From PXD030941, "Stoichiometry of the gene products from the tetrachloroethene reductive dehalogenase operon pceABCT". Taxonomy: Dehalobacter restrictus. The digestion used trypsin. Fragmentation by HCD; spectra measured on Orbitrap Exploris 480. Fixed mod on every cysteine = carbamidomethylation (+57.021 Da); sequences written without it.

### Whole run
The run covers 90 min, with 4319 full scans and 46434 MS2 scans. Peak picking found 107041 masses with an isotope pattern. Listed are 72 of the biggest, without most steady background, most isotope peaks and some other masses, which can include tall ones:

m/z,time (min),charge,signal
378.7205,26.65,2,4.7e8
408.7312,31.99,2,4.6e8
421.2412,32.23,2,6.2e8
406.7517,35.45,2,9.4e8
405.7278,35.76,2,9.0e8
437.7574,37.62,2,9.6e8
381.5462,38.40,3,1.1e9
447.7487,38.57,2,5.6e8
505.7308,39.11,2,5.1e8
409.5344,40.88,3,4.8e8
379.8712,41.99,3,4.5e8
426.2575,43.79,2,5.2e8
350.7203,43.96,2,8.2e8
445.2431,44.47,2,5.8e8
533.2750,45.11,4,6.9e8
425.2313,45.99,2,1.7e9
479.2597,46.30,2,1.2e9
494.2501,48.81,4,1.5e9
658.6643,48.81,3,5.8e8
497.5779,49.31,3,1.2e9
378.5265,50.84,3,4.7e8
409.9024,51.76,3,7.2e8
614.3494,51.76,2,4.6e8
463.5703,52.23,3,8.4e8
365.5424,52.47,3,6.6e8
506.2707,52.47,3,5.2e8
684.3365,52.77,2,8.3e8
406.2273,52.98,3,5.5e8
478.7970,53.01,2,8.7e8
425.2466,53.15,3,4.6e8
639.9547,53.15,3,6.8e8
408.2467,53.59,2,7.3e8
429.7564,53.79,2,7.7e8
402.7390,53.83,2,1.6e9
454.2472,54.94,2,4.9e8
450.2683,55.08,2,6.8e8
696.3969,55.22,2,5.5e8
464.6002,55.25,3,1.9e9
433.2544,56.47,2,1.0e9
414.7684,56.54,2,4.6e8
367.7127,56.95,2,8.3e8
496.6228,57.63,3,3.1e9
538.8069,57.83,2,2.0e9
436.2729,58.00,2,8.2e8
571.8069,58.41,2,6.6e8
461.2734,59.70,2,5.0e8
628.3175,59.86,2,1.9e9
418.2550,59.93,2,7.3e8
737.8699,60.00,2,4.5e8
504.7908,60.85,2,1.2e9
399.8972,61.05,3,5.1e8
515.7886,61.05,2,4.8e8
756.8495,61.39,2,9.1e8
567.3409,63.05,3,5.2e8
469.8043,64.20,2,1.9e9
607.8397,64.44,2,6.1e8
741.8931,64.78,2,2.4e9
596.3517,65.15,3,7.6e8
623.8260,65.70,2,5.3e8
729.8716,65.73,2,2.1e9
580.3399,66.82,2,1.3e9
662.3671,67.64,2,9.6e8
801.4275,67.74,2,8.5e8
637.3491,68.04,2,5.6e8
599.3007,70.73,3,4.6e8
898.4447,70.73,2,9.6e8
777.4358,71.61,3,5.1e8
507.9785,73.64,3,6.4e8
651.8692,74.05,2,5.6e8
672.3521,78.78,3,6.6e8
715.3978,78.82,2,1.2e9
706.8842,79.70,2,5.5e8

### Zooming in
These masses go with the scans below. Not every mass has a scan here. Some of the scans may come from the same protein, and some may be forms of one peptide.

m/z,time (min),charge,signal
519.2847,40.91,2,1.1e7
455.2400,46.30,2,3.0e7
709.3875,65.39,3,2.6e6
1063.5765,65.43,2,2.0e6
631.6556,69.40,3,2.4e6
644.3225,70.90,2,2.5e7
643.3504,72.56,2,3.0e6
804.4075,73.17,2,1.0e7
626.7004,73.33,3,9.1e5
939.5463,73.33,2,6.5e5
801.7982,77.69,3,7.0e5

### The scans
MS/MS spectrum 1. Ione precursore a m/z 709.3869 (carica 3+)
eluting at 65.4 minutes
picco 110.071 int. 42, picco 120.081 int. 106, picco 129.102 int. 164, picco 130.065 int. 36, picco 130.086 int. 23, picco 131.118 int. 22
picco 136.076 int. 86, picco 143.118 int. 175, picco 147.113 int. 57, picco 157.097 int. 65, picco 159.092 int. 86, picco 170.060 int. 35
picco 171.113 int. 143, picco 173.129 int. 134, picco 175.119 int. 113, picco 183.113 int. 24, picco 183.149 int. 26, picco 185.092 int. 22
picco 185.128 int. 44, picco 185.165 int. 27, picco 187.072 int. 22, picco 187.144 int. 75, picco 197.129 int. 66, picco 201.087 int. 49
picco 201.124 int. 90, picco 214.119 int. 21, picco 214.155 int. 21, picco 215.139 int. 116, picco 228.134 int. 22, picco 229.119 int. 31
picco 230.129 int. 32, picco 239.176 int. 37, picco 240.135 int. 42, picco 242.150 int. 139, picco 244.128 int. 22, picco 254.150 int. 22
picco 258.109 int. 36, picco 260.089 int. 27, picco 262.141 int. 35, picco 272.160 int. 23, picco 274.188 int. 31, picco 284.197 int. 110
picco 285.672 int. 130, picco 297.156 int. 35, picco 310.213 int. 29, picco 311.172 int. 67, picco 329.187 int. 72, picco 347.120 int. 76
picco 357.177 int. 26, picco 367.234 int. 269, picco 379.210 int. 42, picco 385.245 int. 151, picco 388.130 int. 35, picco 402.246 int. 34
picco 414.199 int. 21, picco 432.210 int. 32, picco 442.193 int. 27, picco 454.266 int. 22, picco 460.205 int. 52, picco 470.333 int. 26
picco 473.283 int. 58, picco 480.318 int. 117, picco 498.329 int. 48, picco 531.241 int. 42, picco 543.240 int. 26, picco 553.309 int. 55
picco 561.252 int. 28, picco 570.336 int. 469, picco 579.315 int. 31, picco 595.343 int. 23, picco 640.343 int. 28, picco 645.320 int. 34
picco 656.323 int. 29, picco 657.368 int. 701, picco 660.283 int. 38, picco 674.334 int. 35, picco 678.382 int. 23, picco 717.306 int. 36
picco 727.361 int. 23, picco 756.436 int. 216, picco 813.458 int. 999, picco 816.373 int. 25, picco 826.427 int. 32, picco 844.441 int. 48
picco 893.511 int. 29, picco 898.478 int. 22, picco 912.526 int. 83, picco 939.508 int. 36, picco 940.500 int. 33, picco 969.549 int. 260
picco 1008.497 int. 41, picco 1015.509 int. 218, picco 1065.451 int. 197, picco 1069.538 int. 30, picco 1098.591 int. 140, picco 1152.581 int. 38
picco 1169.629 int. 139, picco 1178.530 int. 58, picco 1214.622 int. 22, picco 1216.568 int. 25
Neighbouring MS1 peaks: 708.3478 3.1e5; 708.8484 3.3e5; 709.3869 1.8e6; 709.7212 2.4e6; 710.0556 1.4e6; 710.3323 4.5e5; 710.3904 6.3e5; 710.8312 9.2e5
Interpretation: GIITISSGDIAEGVGVSPAQVR - high
Protein: Redox-sensing transcriptional repressor Rex (rex, A0A857DKZ6)
Explained peaks:
GV-CO internal: 129.102
a2: 143.118
GV internal: 157.097
b2: 171.113
IS-CO internal: 173.129
y1: 175.119
IS-H2O internal: 183.113
SP internal: 185.092
IA internal: 185.128
EG internal: 187.072
IT-CO internal: 187.144
IT-H2O internal: 197.129
AE internal: 201.087
IS internal: 201.124
GVG internal: 214.119
IT internal: 215.139
QV internal: 228.134
DI internal: 229.119
GVS internal: 244.128
AEG internal: 258.109
SGD internal: 260.089
y2: 274.188
b3: 284.197
y5 2+: 285.672
PAQ internal: 297.156
y6 2+: 329.187
SSGD internal: 347.120
GDIA internal: 357.177
b4-H2O: 367.234
b4: 385.245
y3: 402.246
a5: 470.333
y4: 473.283
b5-H2O: 480.318
b5: 498.329
y5-NH3: 553.309
y5: 570.336
y6-NH3: 640.343
y6: 657.368
y7: 756.436
y8: 813.458
b9-H2O: 826.427
b9: 844.441
y9: 912.526
b10-H2O: 939.508
y10: 969.549
y11: 1098.591
y12: 1169.629
b13: 1214.622

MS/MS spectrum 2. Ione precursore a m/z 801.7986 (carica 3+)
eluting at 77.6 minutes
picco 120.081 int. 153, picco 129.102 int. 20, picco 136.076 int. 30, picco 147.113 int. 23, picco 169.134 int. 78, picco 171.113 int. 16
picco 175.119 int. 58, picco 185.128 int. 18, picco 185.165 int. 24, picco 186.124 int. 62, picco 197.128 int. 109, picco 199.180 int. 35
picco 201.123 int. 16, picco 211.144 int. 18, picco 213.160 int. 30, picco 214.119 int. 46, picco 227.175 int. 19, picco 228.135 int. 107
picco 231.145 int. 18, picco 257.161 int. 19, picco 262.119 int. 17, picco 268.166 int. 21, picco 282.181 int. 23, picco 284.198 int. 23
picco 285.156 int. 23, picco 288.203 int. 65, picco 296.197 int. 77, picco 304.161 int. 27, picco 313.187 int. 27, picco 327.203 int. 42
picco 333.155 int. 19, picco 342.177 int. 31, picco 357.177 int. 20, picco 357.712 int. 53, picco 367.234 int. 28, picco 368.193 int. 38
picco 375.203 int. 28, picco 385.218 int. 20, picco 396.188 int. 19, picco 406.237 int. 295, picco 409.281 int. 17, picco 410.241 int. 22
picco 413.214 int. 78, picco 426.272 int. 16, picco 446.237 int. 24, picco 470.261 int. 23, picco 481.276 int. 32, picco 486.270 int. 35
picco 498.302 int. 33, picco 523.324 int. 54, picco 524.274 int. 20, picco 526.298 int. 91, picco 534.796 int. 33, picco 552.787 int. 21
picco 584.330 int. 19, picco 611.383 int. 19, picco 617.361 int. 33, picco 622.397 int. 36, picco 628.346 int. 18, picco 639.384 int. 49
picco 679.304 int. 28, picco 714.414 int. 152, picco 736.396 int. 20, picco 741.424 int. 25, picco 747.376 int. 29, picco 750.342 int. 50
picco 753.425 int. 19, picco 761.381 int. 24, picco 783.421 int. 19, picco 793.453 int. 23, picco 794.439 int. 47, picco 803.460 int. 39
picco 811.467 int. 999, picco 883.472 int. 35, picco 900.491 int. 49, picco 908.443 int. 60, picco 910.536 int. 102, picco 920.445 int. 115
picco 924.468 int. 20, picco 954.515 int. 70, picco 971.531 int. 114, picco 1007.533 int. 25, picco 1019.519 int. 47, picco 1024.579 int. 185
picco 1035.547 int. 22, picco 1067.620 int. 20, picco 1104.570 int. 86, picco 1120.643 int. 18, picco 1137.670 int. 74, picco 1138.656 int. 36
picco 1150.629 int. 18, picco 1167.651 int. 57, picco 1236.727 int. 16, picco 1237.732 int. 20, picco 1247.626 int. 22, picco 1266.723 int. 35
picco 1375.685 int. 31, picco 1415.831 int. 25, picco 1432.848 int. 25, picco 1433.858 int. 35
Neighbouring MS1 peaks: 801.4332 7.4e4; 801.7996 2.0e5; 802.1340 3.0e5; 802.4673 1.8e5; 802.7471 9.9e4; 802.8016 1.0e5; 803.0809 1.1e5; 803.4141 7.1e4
Interpretation: GGVQAILNFAPVVLNVPPTVELR - high
Protein: Redox-sensing transcriptional repressor Rex (rex, A0A857DKZ6)
Explained peaks:
F immonium: 120.081
PV-CO internal: 169.134
y1: 175.119
AI internal: 185.128
VL-CO internal: 185.165
a3: 186.124
PV internal: 197.128
IL-CO internal: 199.180
TV internal: 201.123
VL internal: 213.160
b3: 214.119
IL internal: 227.175
VQ internal: 228.135
NF internal: 262.119
APV internal: 268.166
GVQ internal: 285.156
y2: 288.203
PVV internal: 296.197
QAI internal: 313.187
VLN internal: 327.203
NFA internal: 333.155
b4: 342.177
y6 2+: 357.712
APVV internal: 367.234
LNF internal: 375.203
a5: 385.218
b5-NH3: 396.188
y7 2+: 406.237
PVVL internal: 409.281
b5: 413.214
QAIL internal: 426.272
LNFA internal: 446.237
y4-H2O: 498.302
PVVLN internal: 523.324
PPTVE internal: 524.274
b6: 526.298
a7: 611.383
y5: 617.361
PVVLNV internal: 622.397
b7: 639.384
y6: 714.414
b8-NH3: 736.396
b8: 753.425
y7-H2O: 793.453
y7-NH3: 794.439
y7: 811.467
b9-NH3: 883.472
b9: 900.491
y8: 910.536
b10: 971.531
y9: 1024.579
y10-NH3: 1120.643
y10: 1137.670
b12-NH3: 1150.629
b12: 1167.651
y11: 1236.727
y11 iso1: 1237.732
b13: 1266.723
y13-NH3: 1415.831
y13: 1432.848
y13 iso1: 1433.858
Probably co-isolated: IGLDIDGVVADSFPVFTEELNR/3 at m/z 802.75, with b2 171.113, b3 284.198, y6 761.381, b8 783.421, y7 908.443, y9 1104.570

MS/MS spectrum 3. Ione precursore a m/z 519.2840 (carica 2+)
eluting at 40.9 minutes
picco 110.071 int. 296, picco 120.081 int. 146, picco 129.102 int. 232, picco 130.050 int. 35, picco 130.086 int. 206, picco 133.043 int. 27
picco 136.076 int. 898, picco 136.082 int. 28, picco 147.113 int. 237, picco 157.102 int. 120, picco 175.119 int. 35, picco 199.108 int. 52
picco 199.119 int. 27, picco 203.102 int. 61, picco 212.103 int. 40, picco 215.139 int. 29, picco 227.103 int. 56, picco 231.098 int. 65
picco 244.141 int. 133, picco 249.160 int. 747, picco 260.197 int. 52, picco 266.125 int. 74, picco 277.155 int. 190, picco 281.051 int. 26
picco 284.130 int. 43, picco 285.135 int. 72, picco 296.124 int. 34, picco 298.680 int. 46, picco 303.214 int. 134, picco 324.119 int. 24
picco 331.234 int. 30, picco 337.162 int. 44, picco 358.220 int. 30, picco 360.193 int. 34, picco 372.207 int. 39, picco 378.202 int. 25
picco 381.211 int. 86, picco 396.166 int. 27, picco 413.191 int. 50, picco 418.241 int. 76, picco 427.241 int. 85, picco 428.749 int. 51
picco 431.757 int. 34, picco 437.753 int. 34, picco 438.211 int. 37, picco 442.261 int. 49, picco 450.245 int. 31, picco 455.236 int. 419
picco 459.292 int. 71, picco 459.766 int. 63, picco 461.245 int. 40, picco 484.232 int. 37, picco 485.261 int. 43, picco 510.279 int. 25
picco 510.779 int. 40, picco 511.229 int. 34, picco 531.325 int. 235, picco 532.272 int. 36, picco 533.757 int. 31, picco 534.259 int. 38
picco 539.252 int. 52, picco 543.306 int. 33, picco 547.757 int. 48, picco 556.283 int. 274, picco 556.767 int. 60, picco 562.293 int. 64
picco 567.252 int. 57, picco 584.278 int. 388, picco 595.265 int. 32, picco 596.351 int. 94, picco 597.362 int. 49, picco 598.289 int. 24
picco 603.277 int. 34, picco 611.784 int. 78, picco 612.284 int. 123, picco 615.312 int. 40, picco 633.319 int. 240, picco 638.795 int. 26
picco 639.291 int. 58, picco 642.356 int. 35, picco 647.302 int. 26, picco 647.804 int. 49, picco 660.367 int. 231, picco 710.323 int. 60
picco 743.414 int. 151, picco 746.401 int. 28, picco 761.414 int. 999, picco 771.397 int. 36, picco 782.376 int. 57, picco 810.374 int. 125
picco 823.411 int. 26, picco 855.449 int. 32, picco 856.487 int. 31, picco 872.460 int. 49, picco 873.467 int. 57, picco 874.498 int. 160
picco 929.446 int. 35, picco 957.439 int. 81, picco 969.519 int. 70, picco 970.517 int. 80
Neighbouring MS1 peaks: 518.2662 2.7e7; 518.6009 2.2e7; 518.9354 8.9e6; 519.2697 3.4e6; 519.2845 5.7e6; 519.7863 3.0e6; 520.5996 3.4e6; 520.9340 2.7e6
Interpretation: YLTEIDRK - high
Protein: Redox-sensing transcriptional repressor Rex (rex, A0A857DKZ6)
Explained peaks:
y1-H2O: 129.102
y1-NH3: 130.086
Y immonium: 136.076
y1: 147.113
TE-CO internal: 203.102
LT internal: 215.139
TE internal: 231.098
a2: 249.160
b2: 277.155
y2: 303.214
b3-H2O: 360.193
y6-H2O 2+: 372.207
b3: 378.202
y6 2+: 381.211
y3: 418.241
y7-H2O 2+: 428.749
y7 2+: 437.753
precursor-H2O 2+: 510.279
y4: 531.325
y5-H2O: 642.356
y5: 660.367
y6: 761.414
y7-H2O: 856.487
y7: 874.498
Probably co-isolated: RSPNEPEFHQALK/3 at m/z 518.27, with b2 244.141, y2 260.197, y3 331.234, b4 455.236, y4 459.292, b5 584.278, y5 596.351, b7 810.374, y7 872.460, b8 957.439, y8 969.519

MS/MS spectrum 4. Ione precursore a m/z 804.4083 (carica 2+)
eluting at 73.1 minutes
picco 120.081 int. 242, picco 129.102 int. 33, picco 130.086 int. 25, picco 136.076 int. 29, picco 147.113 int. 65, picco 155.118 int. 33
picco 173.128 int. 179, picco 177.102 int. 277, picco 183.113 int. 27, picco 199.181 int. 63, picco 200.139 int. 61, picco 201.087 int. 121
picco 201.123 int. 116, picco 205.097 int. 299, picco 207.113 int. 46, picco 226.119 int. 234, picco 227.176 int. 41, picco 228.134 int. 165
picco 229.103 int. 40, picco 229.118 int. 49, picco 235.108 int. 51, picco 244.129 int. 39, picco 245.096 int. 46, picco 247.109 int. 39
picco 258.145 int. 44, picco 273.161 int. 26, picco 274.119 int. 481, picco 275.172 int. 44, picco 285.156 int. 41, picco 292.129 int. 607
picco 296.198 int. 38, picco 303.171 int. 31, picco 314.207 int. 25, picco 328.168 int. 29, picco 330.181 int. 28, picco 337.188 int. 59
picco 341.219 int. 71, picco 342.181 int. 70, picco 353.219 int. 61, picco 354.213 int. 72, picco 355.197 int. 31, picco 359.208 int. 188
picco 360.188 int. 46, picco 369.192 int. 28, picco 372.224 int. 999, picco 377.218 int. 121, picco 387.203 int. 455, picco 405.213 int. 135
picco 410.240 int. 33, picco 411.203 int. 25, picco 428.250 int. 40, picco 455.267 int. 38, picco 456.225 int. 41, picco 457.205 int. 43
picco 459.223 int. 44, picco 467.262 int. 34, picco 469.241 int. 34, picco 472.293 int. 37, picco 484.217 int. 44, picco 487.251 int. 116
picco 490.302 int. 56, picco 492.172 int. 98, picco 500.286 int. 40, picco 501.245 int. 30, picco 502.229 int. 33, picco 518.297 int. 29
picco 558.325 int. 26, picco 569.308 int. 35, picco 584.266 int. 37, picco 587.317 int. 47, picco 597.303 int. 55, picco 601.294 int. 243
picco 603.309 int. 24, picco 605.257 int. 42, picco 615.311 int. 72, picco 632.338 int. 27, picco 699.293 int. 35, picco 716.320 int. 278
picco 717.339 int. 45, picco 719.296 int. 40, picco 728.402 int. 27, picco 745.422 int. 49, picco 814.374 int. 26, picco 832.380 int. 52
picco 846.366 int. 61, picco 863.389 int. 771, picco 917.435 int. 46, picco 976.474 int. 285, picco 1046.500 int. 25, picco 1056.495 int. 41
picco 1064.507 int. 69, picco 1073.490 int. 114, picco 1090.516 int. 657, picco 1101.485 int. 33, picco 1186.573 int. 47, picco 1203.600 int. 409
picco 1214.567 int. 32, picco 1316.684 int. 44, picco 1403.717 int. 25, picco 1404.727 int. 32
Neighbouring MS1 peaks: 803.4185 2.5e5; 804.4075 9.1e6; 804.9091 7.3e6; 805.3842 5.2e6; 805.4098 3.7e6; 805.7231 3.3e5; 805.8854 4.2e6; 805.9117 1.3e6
Interpretation: GFSIINIFDNDPQK - high
Protein: Redox-sensing transcriptional repressor Rex (rex, A0A857DKZ6)
Explained peaks:
F immonium: 120.081
y1-H2O: 129.102
y1-NH3: 130.086
y1: 147.113
SI-CO internal: 173.128
a2: 177.102
SI-H2O internal: 183.113
II-CO internal: 199.181
IN-CO internal: 200.139
SI internal: 201.123
b2: 205.097
FS-CO internal: 207.113
PQ internal: 226.119
II internal: 227.176
IN internal: 228.134
FS internal: 235.108
y2-NH3: 258.145
b3-H2O: 274.119
y2: 275.172
b3: 292.129
SII-H2O internal: 296.198
SII internal: 314.207
IIN internal: 341.219
y3-H2O: 354.213
y3-NH3: 355.197
y3: 372.224
a4: 377.218
b4-H2O: 387.203
b4: 405.213
SIIN internal: 428.250
y4-H2O: 469.241
y4: 487.251
a5: 490.302
FDND internal: 492.172
b5-H2O: 500.286
b5: 518.297
y5-NH3: 584.266
y5: 601.294
b6-NH3: 615.311
b6: 632.338
y6-NH3: 699.293
y6: 716.320
b7-NH3: 728.402
b7: 745.422
y7-NH3: 846.366
y7: 863.389
y8: 976.474
y9-NH3: 1073.490
y9: 1090.516
y10-NH3: 1186.573
y10: 1203.600
y11: 1316.684
y12: 1403.717
y12 iso1: 1404.727

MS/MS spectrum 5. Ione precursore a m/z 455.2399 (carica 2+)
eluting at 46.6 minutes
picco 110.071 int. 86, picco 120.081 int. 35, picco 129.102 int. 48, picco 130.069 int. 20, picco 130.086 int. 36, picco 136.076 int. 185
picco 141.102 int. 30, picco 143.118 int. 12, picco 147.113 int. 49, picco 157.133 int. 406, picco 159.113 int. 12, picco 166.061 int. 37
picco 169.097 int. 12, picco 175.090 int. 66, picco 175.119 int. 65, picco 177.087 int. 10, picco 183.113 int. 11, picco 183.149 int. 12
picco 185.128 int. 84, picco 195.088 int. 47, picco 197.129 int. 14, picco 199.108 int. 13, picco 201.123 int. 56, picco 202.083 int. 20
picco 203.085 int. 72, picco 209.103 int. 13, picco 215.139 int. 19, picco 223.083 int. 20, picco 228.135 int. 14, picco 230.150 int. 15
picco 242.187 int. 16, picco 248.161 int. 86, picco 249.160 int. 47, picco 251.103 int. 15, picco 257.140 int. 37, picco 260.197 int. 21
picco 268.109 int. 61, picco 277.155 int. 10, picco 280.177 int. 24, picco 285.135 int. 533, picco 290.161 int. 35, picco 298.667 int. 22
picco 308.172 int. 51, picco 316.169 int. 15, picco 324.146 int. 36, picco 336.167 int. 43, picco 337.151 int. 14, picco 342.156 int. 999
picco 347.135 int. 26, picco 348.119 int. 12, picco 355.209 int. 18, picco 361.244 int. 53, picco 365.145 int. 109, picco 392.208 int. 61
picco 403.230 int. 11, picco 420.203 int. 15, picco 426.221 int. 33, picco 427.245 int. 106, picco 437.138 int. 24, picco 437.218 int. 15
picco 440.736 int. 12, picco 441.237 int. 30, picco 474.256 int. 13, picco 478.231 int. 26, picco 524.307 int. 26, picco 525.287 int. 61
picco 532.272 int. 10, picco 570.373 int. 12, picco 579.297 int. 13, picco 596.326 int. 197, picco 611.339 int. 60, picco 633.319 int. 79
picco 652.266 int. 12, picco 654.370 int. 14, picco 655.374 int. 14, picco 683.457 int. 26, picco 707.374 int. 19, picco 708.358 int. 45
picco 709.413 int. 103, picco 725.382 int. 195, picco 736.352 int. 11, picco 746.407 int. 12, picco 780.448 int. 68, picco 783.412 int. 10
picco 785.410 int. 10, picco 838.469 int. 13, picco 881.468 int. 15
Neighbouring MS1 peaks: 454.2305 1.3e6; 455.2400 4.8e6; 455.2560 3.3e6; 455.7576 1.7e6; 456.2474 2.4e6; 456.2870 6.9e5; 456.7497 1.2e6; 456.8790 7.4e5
Against scan 3, this peptide measures about 128.09 Da lighter. Shared peaks include scan 3's b2. Shifted by that mass: scan 3's y4 to 403.230 (y3 here), y5 to 532.272 (y4 here), y6 to 633.319 (y5 here), y7 to 746.407 (y6 here).
Interpretation: YLTEIDR - low
Protein: Redox-sensing transcriptional repressor Rex (rex, A0A857DKZ6), if the peptide is right
Explained peaks:
Y immonium: 136.076
y1: 175.119
a2: 249.160
b2: 277.155
y3: 403.230
y4: 532.272
y5: 633.319
y6: 746.407

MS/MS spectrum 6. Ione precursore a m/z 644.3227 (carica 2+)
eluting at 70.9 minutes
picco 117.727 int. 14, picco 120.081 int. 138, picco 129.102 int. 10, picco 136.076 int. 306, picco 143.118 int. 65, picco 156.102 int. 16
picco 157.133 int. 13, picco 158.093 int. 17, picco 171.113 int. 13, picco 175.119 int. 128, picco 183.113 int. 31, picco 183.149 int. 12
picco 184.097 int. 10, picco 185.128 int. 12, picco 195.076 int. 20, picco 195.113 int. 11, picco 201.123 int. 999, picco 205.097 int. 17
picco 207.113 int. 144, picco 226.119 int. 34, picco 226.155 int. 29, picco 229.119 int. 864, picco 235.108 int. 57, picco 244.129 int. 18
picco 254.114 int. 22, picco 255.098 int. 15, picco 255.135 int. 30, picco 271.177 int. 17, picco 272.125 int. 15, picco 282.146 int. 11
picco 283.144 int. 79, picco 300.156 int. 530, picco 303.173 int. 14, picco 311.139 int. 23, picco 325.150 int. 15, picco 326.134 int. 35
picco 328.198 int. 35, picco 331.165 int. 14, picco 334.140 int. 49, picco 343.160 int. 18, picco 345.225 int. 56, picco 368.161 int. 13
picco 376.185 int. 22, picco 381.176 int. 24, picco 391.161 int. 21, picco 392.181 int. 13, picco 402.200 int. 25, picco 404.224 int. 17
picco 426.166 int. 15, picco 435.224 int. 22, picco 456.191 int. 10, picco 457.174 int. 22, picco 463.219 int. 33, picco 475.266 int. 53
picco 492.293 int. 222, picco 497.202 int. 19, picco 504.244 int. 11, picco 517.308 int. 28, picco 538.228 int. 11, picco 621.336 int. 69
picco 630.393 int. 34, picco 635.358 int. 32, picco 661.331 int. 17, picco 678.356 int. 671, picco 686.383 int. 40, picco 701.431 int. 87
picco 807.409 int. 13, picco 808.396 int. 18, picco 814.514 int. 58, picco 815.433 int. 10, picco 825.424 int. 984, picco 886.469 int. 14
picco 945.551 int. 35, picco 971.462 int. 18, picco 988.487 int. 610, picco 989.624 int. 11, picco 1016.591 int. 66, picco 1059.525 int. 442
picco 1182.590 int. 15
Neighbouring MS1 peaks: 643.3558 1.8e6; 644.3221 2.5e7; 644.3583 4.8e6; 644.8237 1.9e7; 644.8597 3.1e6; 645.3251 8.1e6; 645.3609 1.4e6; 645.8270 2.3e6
Interpretation: DLAYFGEFGIR - high
Protein: Redox-sensing transcriptional repressor Rex (rex, A0A857DKZ6)
Explained peaks:
F immonium: 120.081
Y immonium: 136.076
GI-CO internal: 143.118
LA-CO internal: 157.133
y1-NH3: 158.093
GI internal: 171.113
y1: 175.119
LA internal: 185.128
a2: 201.123
FG internal: 205.097
AY-CO internal: 207.113
b2: 229.119
AY internal: 235.108
y2-NH3: 271.177
b3-H2O: 282.146
YF-CO internal: 283.144
b3: 300.156
YF internal: 311.139
y3-NH3: 328.198
y6-NH3 2+: 331.165
FGE internal: 334.140
y3: 345.225
YFG internal: 368.161
GEFG internal: 391.161
a4: 435.224
b4: 463.219
y4-NH3: 475.266
y4: 492.293
YFGE internal: 497.202
y5: 621.336
y6-NH3: 661.331
y6: 678.356
y7-H2O: 807.409
y7-NH3: 808.396
y7: 825.424
y8-NH3: 971.462
y8: 988.487
y9: 1059.525

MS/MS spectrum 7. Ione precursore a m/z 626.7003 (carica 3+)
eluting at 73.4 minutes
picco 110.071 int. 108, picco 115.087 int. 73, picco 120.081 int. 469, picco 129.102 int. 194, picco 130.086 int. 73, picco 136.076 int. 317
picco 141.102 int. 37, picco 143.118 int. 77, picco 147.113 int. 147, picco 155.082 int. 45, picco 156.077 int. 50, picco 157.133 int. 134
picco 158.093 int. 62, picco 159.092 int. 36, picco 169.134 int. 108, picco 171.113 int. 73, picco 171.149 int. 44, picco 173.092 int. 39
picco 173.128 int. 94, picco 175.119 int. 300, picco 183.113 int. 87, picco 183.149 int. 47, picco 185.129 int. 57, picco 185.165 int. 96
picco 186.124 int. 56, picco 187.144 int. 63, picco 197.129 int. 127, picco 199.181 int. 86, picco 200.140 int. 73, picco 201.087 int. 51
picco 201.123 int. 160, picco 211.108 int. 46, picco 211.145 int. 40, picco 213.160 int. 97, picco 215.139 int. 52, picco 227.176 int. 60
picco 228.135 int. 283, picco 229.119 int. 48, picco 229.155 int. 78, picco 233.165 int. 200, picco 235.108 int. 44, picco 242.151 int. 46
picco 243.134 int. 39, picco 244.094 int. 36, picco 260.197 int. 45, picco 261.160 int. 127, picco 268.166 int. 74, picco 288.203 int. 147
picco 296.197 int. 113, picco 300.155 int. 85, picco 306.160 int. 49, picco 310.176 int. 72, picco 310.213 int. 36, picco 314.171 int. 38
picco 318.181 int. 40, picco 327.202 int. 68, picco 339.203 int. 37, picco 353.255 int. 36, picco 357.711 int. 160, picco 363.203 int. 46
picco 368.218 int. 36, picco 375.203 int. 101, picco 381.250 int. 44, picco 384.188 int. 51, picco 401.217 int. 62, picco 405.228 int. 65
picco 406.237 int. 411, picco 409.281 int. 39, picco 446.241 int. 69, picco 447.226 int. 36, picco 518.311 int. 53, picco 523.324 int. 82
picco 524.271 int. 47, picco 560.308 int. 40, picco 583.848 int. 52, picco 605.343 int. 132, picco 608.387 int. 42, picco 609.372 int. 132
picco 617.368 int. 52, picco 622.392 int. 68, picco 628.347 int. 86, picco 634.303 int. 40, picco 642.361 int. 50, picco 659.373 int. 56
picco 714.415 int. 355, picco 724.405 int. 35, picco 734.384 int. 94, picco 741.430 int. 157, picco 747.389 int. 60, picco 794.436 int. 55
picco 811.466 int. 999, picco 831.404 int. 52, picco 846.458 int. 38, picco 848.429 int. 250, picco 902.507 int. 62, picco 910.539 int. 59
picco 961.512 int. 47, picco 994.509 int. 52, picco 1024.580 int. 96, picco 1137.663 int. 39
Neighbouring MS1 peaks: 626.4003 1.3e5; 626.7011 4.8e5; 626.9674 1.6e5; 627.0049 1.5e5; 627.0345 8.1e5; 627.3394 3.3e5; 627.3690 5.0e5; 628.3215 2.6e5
Compared with scan 2, the neutral mass is about 525.29 Da lighter. Recurring here: scan 2's y5, y6, y6 2+, y7, y7 2+, y8, y9 and y10. Shifted by that mass: scan 2's b8 to 228.135 (b2 here), b9 to 375.203 (b3 here), b10 to 446.241 (b4 here), b12 to 642.361 (b6 here), b13 to 741.430 (b7 here).
Interpretation: LNFAPVVLNVPPTVELR - high
Protein: Redox-sensing transcriptional repressor Rex (rex, A0A857DKZ6)
Explained peaks:
F immonium: 120.081
y1-NH3: 158.093
PV-CO internal: 169.134
TV-CO internal: 173.128
y1: 175.119
TV-H2O internal: 183.113
VL-CO internal: 185.165
PV internal: 197.129
a2: 200.140
TV internal: 201.123
b2-NH3: 211.108
VL internal: 213.160
EL-CO internal: 215.139
b2: 228.135
VE internal: 229.119
EL internal: 243.134
APV internal: 268.166
y2: 288.203
PVV internal: 296.197
VLN internal: 327.202
y6 2+: 357.711
b3: 375.203
y7 2+: 406.237
PVVL internal: 409.281
b4: 446.241
PVVLN internal: 523.324
PPTVE internal: 524.271
y5: 617.368
PVVLNV internal: 622.392
b6: 642.361
y6: 714.415
b7-NH3: 724.405
b7: 741.430
y7-NH3: 794.436
y7: 811.466
y8: 910.539
y9: 1024.580
y10: 1137.663

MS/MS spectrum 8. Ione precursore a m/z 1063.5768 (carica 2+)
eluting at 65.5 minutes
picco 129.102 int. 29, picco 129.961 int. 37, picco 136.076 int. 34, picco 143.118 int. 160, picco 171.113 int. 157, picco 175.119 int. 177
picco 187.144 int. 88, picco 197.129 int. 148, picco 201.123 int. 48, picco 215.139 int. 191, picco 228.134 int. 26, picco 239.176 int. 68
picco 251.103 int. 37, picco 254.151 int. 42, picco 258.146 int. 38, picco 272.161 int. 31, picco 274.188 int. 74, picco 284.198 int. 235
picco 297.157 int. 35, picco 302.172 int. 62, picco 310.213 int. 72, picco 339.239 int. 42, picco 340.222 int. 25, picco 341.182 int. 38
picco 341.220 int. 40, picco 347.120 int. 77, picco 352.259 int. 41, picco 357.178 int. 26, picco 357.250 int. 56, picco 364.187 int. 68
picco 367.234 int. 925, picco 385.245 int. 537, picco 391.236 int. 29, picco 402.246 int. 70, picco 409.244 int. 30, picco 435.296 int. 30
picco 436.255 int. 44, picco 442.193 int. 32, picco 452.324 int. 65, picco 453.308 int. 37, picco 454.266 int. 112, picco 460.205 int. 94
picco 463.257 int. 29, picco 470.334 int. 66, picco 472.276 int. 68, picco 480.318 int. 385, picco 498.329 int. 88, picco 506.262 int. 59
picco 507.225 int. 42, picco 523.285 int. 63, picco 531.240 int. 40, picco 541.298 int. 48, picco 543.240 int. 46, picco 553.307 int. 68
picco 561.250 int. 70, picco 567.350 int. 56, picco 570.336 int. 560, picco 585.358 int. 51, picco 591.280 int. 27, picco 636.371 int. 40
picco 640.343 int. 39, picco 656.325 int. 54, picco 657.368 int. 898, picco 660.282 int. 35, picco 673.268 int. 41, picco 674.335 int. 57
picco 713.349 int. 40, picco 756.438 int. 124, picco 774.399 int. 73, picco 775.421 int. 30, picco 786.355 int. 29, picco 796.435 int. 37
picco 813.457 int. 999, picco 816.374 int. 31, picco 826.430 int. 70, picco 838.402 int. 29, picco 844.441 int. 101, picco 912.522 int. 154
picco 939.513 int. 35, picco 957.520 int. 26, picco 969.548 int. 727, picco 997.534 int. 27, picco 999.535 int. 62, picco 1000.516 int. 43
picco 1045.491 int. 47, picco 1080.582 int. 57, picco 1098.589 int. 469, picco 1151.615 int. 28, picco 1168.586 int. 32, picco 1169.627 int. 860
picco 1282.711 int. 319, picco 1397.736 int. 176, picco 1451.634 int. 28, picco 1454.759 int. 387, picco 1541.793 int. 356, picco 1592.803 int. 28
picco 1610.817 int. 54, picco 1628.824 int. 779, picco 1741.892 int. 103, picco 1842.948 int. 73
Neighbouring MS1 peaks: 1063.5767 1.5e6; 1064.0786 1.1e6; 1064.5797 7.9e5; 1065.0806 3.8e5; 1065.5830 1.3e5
The same neutral mass as scan 1, in a different charge state and at about the same time. The peaks in common include that scan's y5, y6, y7, y8, y9, y10, y11 and y12.
Interpretation: GIITISSGDIAEGVGVSPAQVR - high
Protein: Redox-sensing transcriptional repressor Rex (rex, A0A857DKZ6)
Explained peaks:
a2: 143.118
b2: 171.113
y1: 175.119
IT-CO internal: 187.144
IT-H2O internal: 197.129
IS internal: 201.123
IT internal: 215.139
QV internal: 228.134
y2: 274.188
b3: 284.198
PAQ internal: 297.157
TIS internal: 302.172
GVSP internal: 341.182
SSGD internal: 347.120
GDIA internal: 357.178
a4: 357.250
b4-H2O: 367.234
b4: 385.245
y3: 402.246
a5: 470.334
b5-H2O: 480.318
b5: 498.329
y5-NH3: 553.307
b6-H2O: 567.350
y5: 570.336
b6: 585.358
y6-NH3: 640.343
y6: 657.368
y7: 756.438
y8-NH3: 796.435
y8: 813.457
b9-H2O: 826.430
b9: 844.441
y9: 912.522
b10-H2O: 939.513
b10: 957.520
y10: 969.548
y11-H2O: 1080.582
y11: 1098.589
y12-H2O: 1151.615
y12: 1169.627
y13: 1282.711
y14: 1397.736
y15: 1454.759
y16: 1541.793
y17-H2O: 1610.817
y17: 1628.824
y19: 1842.948

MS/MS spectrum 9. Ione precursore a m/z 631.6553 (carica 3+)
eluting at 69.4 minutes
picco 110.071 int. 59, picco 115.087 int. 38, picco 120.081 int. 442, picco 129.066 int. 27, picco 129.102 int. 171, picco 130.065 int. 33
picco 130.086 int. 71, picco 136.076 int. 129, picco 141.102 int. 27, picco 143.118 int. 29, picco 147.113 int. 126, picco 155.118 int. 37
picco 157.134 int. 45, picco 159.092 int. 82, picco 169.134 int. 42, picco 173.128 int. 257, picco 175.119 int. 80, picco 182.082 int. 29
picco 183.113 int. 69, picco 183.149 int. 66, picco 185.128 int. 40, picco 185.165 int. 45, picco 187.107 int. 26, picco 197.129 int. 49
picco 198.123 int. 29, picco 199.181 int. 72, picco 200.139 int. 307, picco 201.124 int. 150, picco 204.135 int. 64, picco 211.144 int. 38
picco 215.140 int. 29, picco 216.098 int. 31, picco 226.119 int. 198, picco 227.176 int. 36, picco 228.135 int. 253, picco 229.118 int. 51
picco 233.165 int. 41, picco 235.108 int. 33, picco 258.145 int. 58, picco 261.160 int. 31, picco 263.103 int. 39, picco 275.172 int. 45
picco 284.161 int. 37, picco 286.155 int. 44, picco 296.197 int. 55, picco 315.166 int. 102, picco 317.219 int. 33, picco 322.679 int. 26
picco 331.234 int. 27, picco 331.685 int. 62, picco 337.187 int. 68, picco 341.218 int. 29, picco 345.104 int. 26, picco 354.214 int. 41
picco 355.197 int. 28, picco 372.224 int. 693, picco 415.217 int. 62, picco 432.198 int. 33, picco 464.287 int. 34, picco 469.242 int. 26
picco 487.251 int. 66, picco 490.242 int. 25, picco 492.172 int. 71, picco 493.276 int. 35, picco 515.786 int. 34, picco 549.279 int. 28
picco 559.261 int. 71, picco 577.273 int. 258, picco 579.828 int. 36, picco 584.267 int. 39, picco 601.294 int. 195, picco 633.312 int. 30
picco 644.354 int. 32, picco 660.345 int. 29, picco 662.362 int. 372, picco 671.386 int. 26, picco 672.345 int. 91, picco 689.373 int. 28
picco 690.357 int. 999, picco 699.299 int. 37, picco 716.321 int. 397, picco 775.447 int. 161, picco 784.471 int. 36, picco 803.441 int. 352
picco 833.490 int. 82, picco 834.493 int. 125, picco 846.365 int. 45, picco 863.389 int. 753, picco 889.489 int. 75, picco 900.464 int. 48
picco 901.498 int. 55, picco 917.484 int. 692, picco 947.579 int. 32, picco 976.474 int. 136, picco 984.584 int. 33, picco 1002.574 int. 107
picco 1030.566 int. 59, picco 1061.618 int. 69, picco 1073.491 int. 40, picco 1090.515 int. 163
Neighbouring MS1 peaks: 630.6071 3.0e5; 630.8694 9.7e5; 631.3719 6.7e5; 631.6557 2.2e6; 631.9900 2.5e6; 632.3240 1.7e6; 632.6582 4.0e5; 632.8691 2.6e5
Compared with scan 4, this peptide measures about 285.14 Da heavier. Recurring here: that scan's y2, y3, y4, y5, y6, y7, y8 and y9. Moved by the same mass: that scan's b2 to 490.242 (b4 here), b3 to 577.273 (b5 here), b4 to 690.357 (b6 here), b5 to 803.441 (b7 here), b6 to 917.484 (b8 here).
Interpretation: ERGFSIINIFDNDPQK - high
Protein: Redox-sensing transcriptional repressor Rex (rex, A0A857DKZ6)
Explained peaks:
F immonium: 120.081
y1-H2O: 129.102
y1-NH3: 130.086
y1: 147.113
SI-CO internal: 173.128
SI-H2O internal: 183.113
PQ-CO internal: 198.123
II-CO internal: 199.181
IN-CO internal: 200.139
SI internal: 201.124
PQ internal: 226.119
II internal: 227.176
IN internal: 228.135
IF-CO internal: 233.165
FS internal: 235.108
y2-NH3: 258.145
IF internal: 261.160
FD internal: 263.103
y2: 275.172
IIN internal: 341.218
DND internal: 345.104
y3-H2O: 354.214
y3-NH3: 355.197
y3: 372.224
y7 2+: 432.198
y4-H2O: 469.242
y4: 487.251
b4: 490.242
FDND internal: 492.172
b9 2+: 515.786
a5: 549.279
b5-H2O: 559.261
b5: 577.273
y5-NH3: 584.267
y5: 601.294
a6: 662.362
b6-H2O: 672.345
b6: 690.357
y6-NH3: 699.299
y6: 716.321
a7: 775.447
b7: 803.441
y7-NH3: 846.365
y7: 863.389
a8: 889.489
b8-NH3: 900.464
b8: 917.484
y8: 976.474
a9: 1002.574
b9: 1030.566
y9-NH3: 1073.491
y9: 1090.515

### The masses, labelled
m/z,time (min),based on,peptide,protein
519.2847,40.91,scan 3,YLTEIDRK,rex
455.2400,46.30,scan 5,YLTEIDR (uncertain),"rex, if the peptide is right"
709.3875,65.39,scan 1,GIITISSGDIAEGVGVSPAQVR,rex
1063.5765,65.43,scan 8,GIITISSGDIAEGVGVSPAQVR,rex
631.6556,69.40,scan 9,ERGFSIINIFDNDPQK,rex
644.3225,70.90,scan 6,DLAYFGEFGIR,rex
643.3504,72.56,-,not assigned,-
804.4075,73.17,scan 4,GFSIINIFDNDPQK,rex
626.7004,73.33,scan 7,LNFAPVVLNVPPTVELR,rex
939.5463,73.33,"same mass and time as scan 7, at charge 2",LNFAPVVLNVPPTVELR,rex
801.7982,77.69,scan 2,GGVQAILNFAPVVLNVPPTVELR,rex

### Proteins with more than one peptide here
- Scans 1, 2, 3, 4, 6, 7, 8 and 9: 7 peptides of Redox-sensing transcriptional repressor Rex (rex, A0A857DKZ6). These scans cover residues 25-54, 56-66, 111-126 and 173-195 of its 215 residues. Scan 5 may belong here too.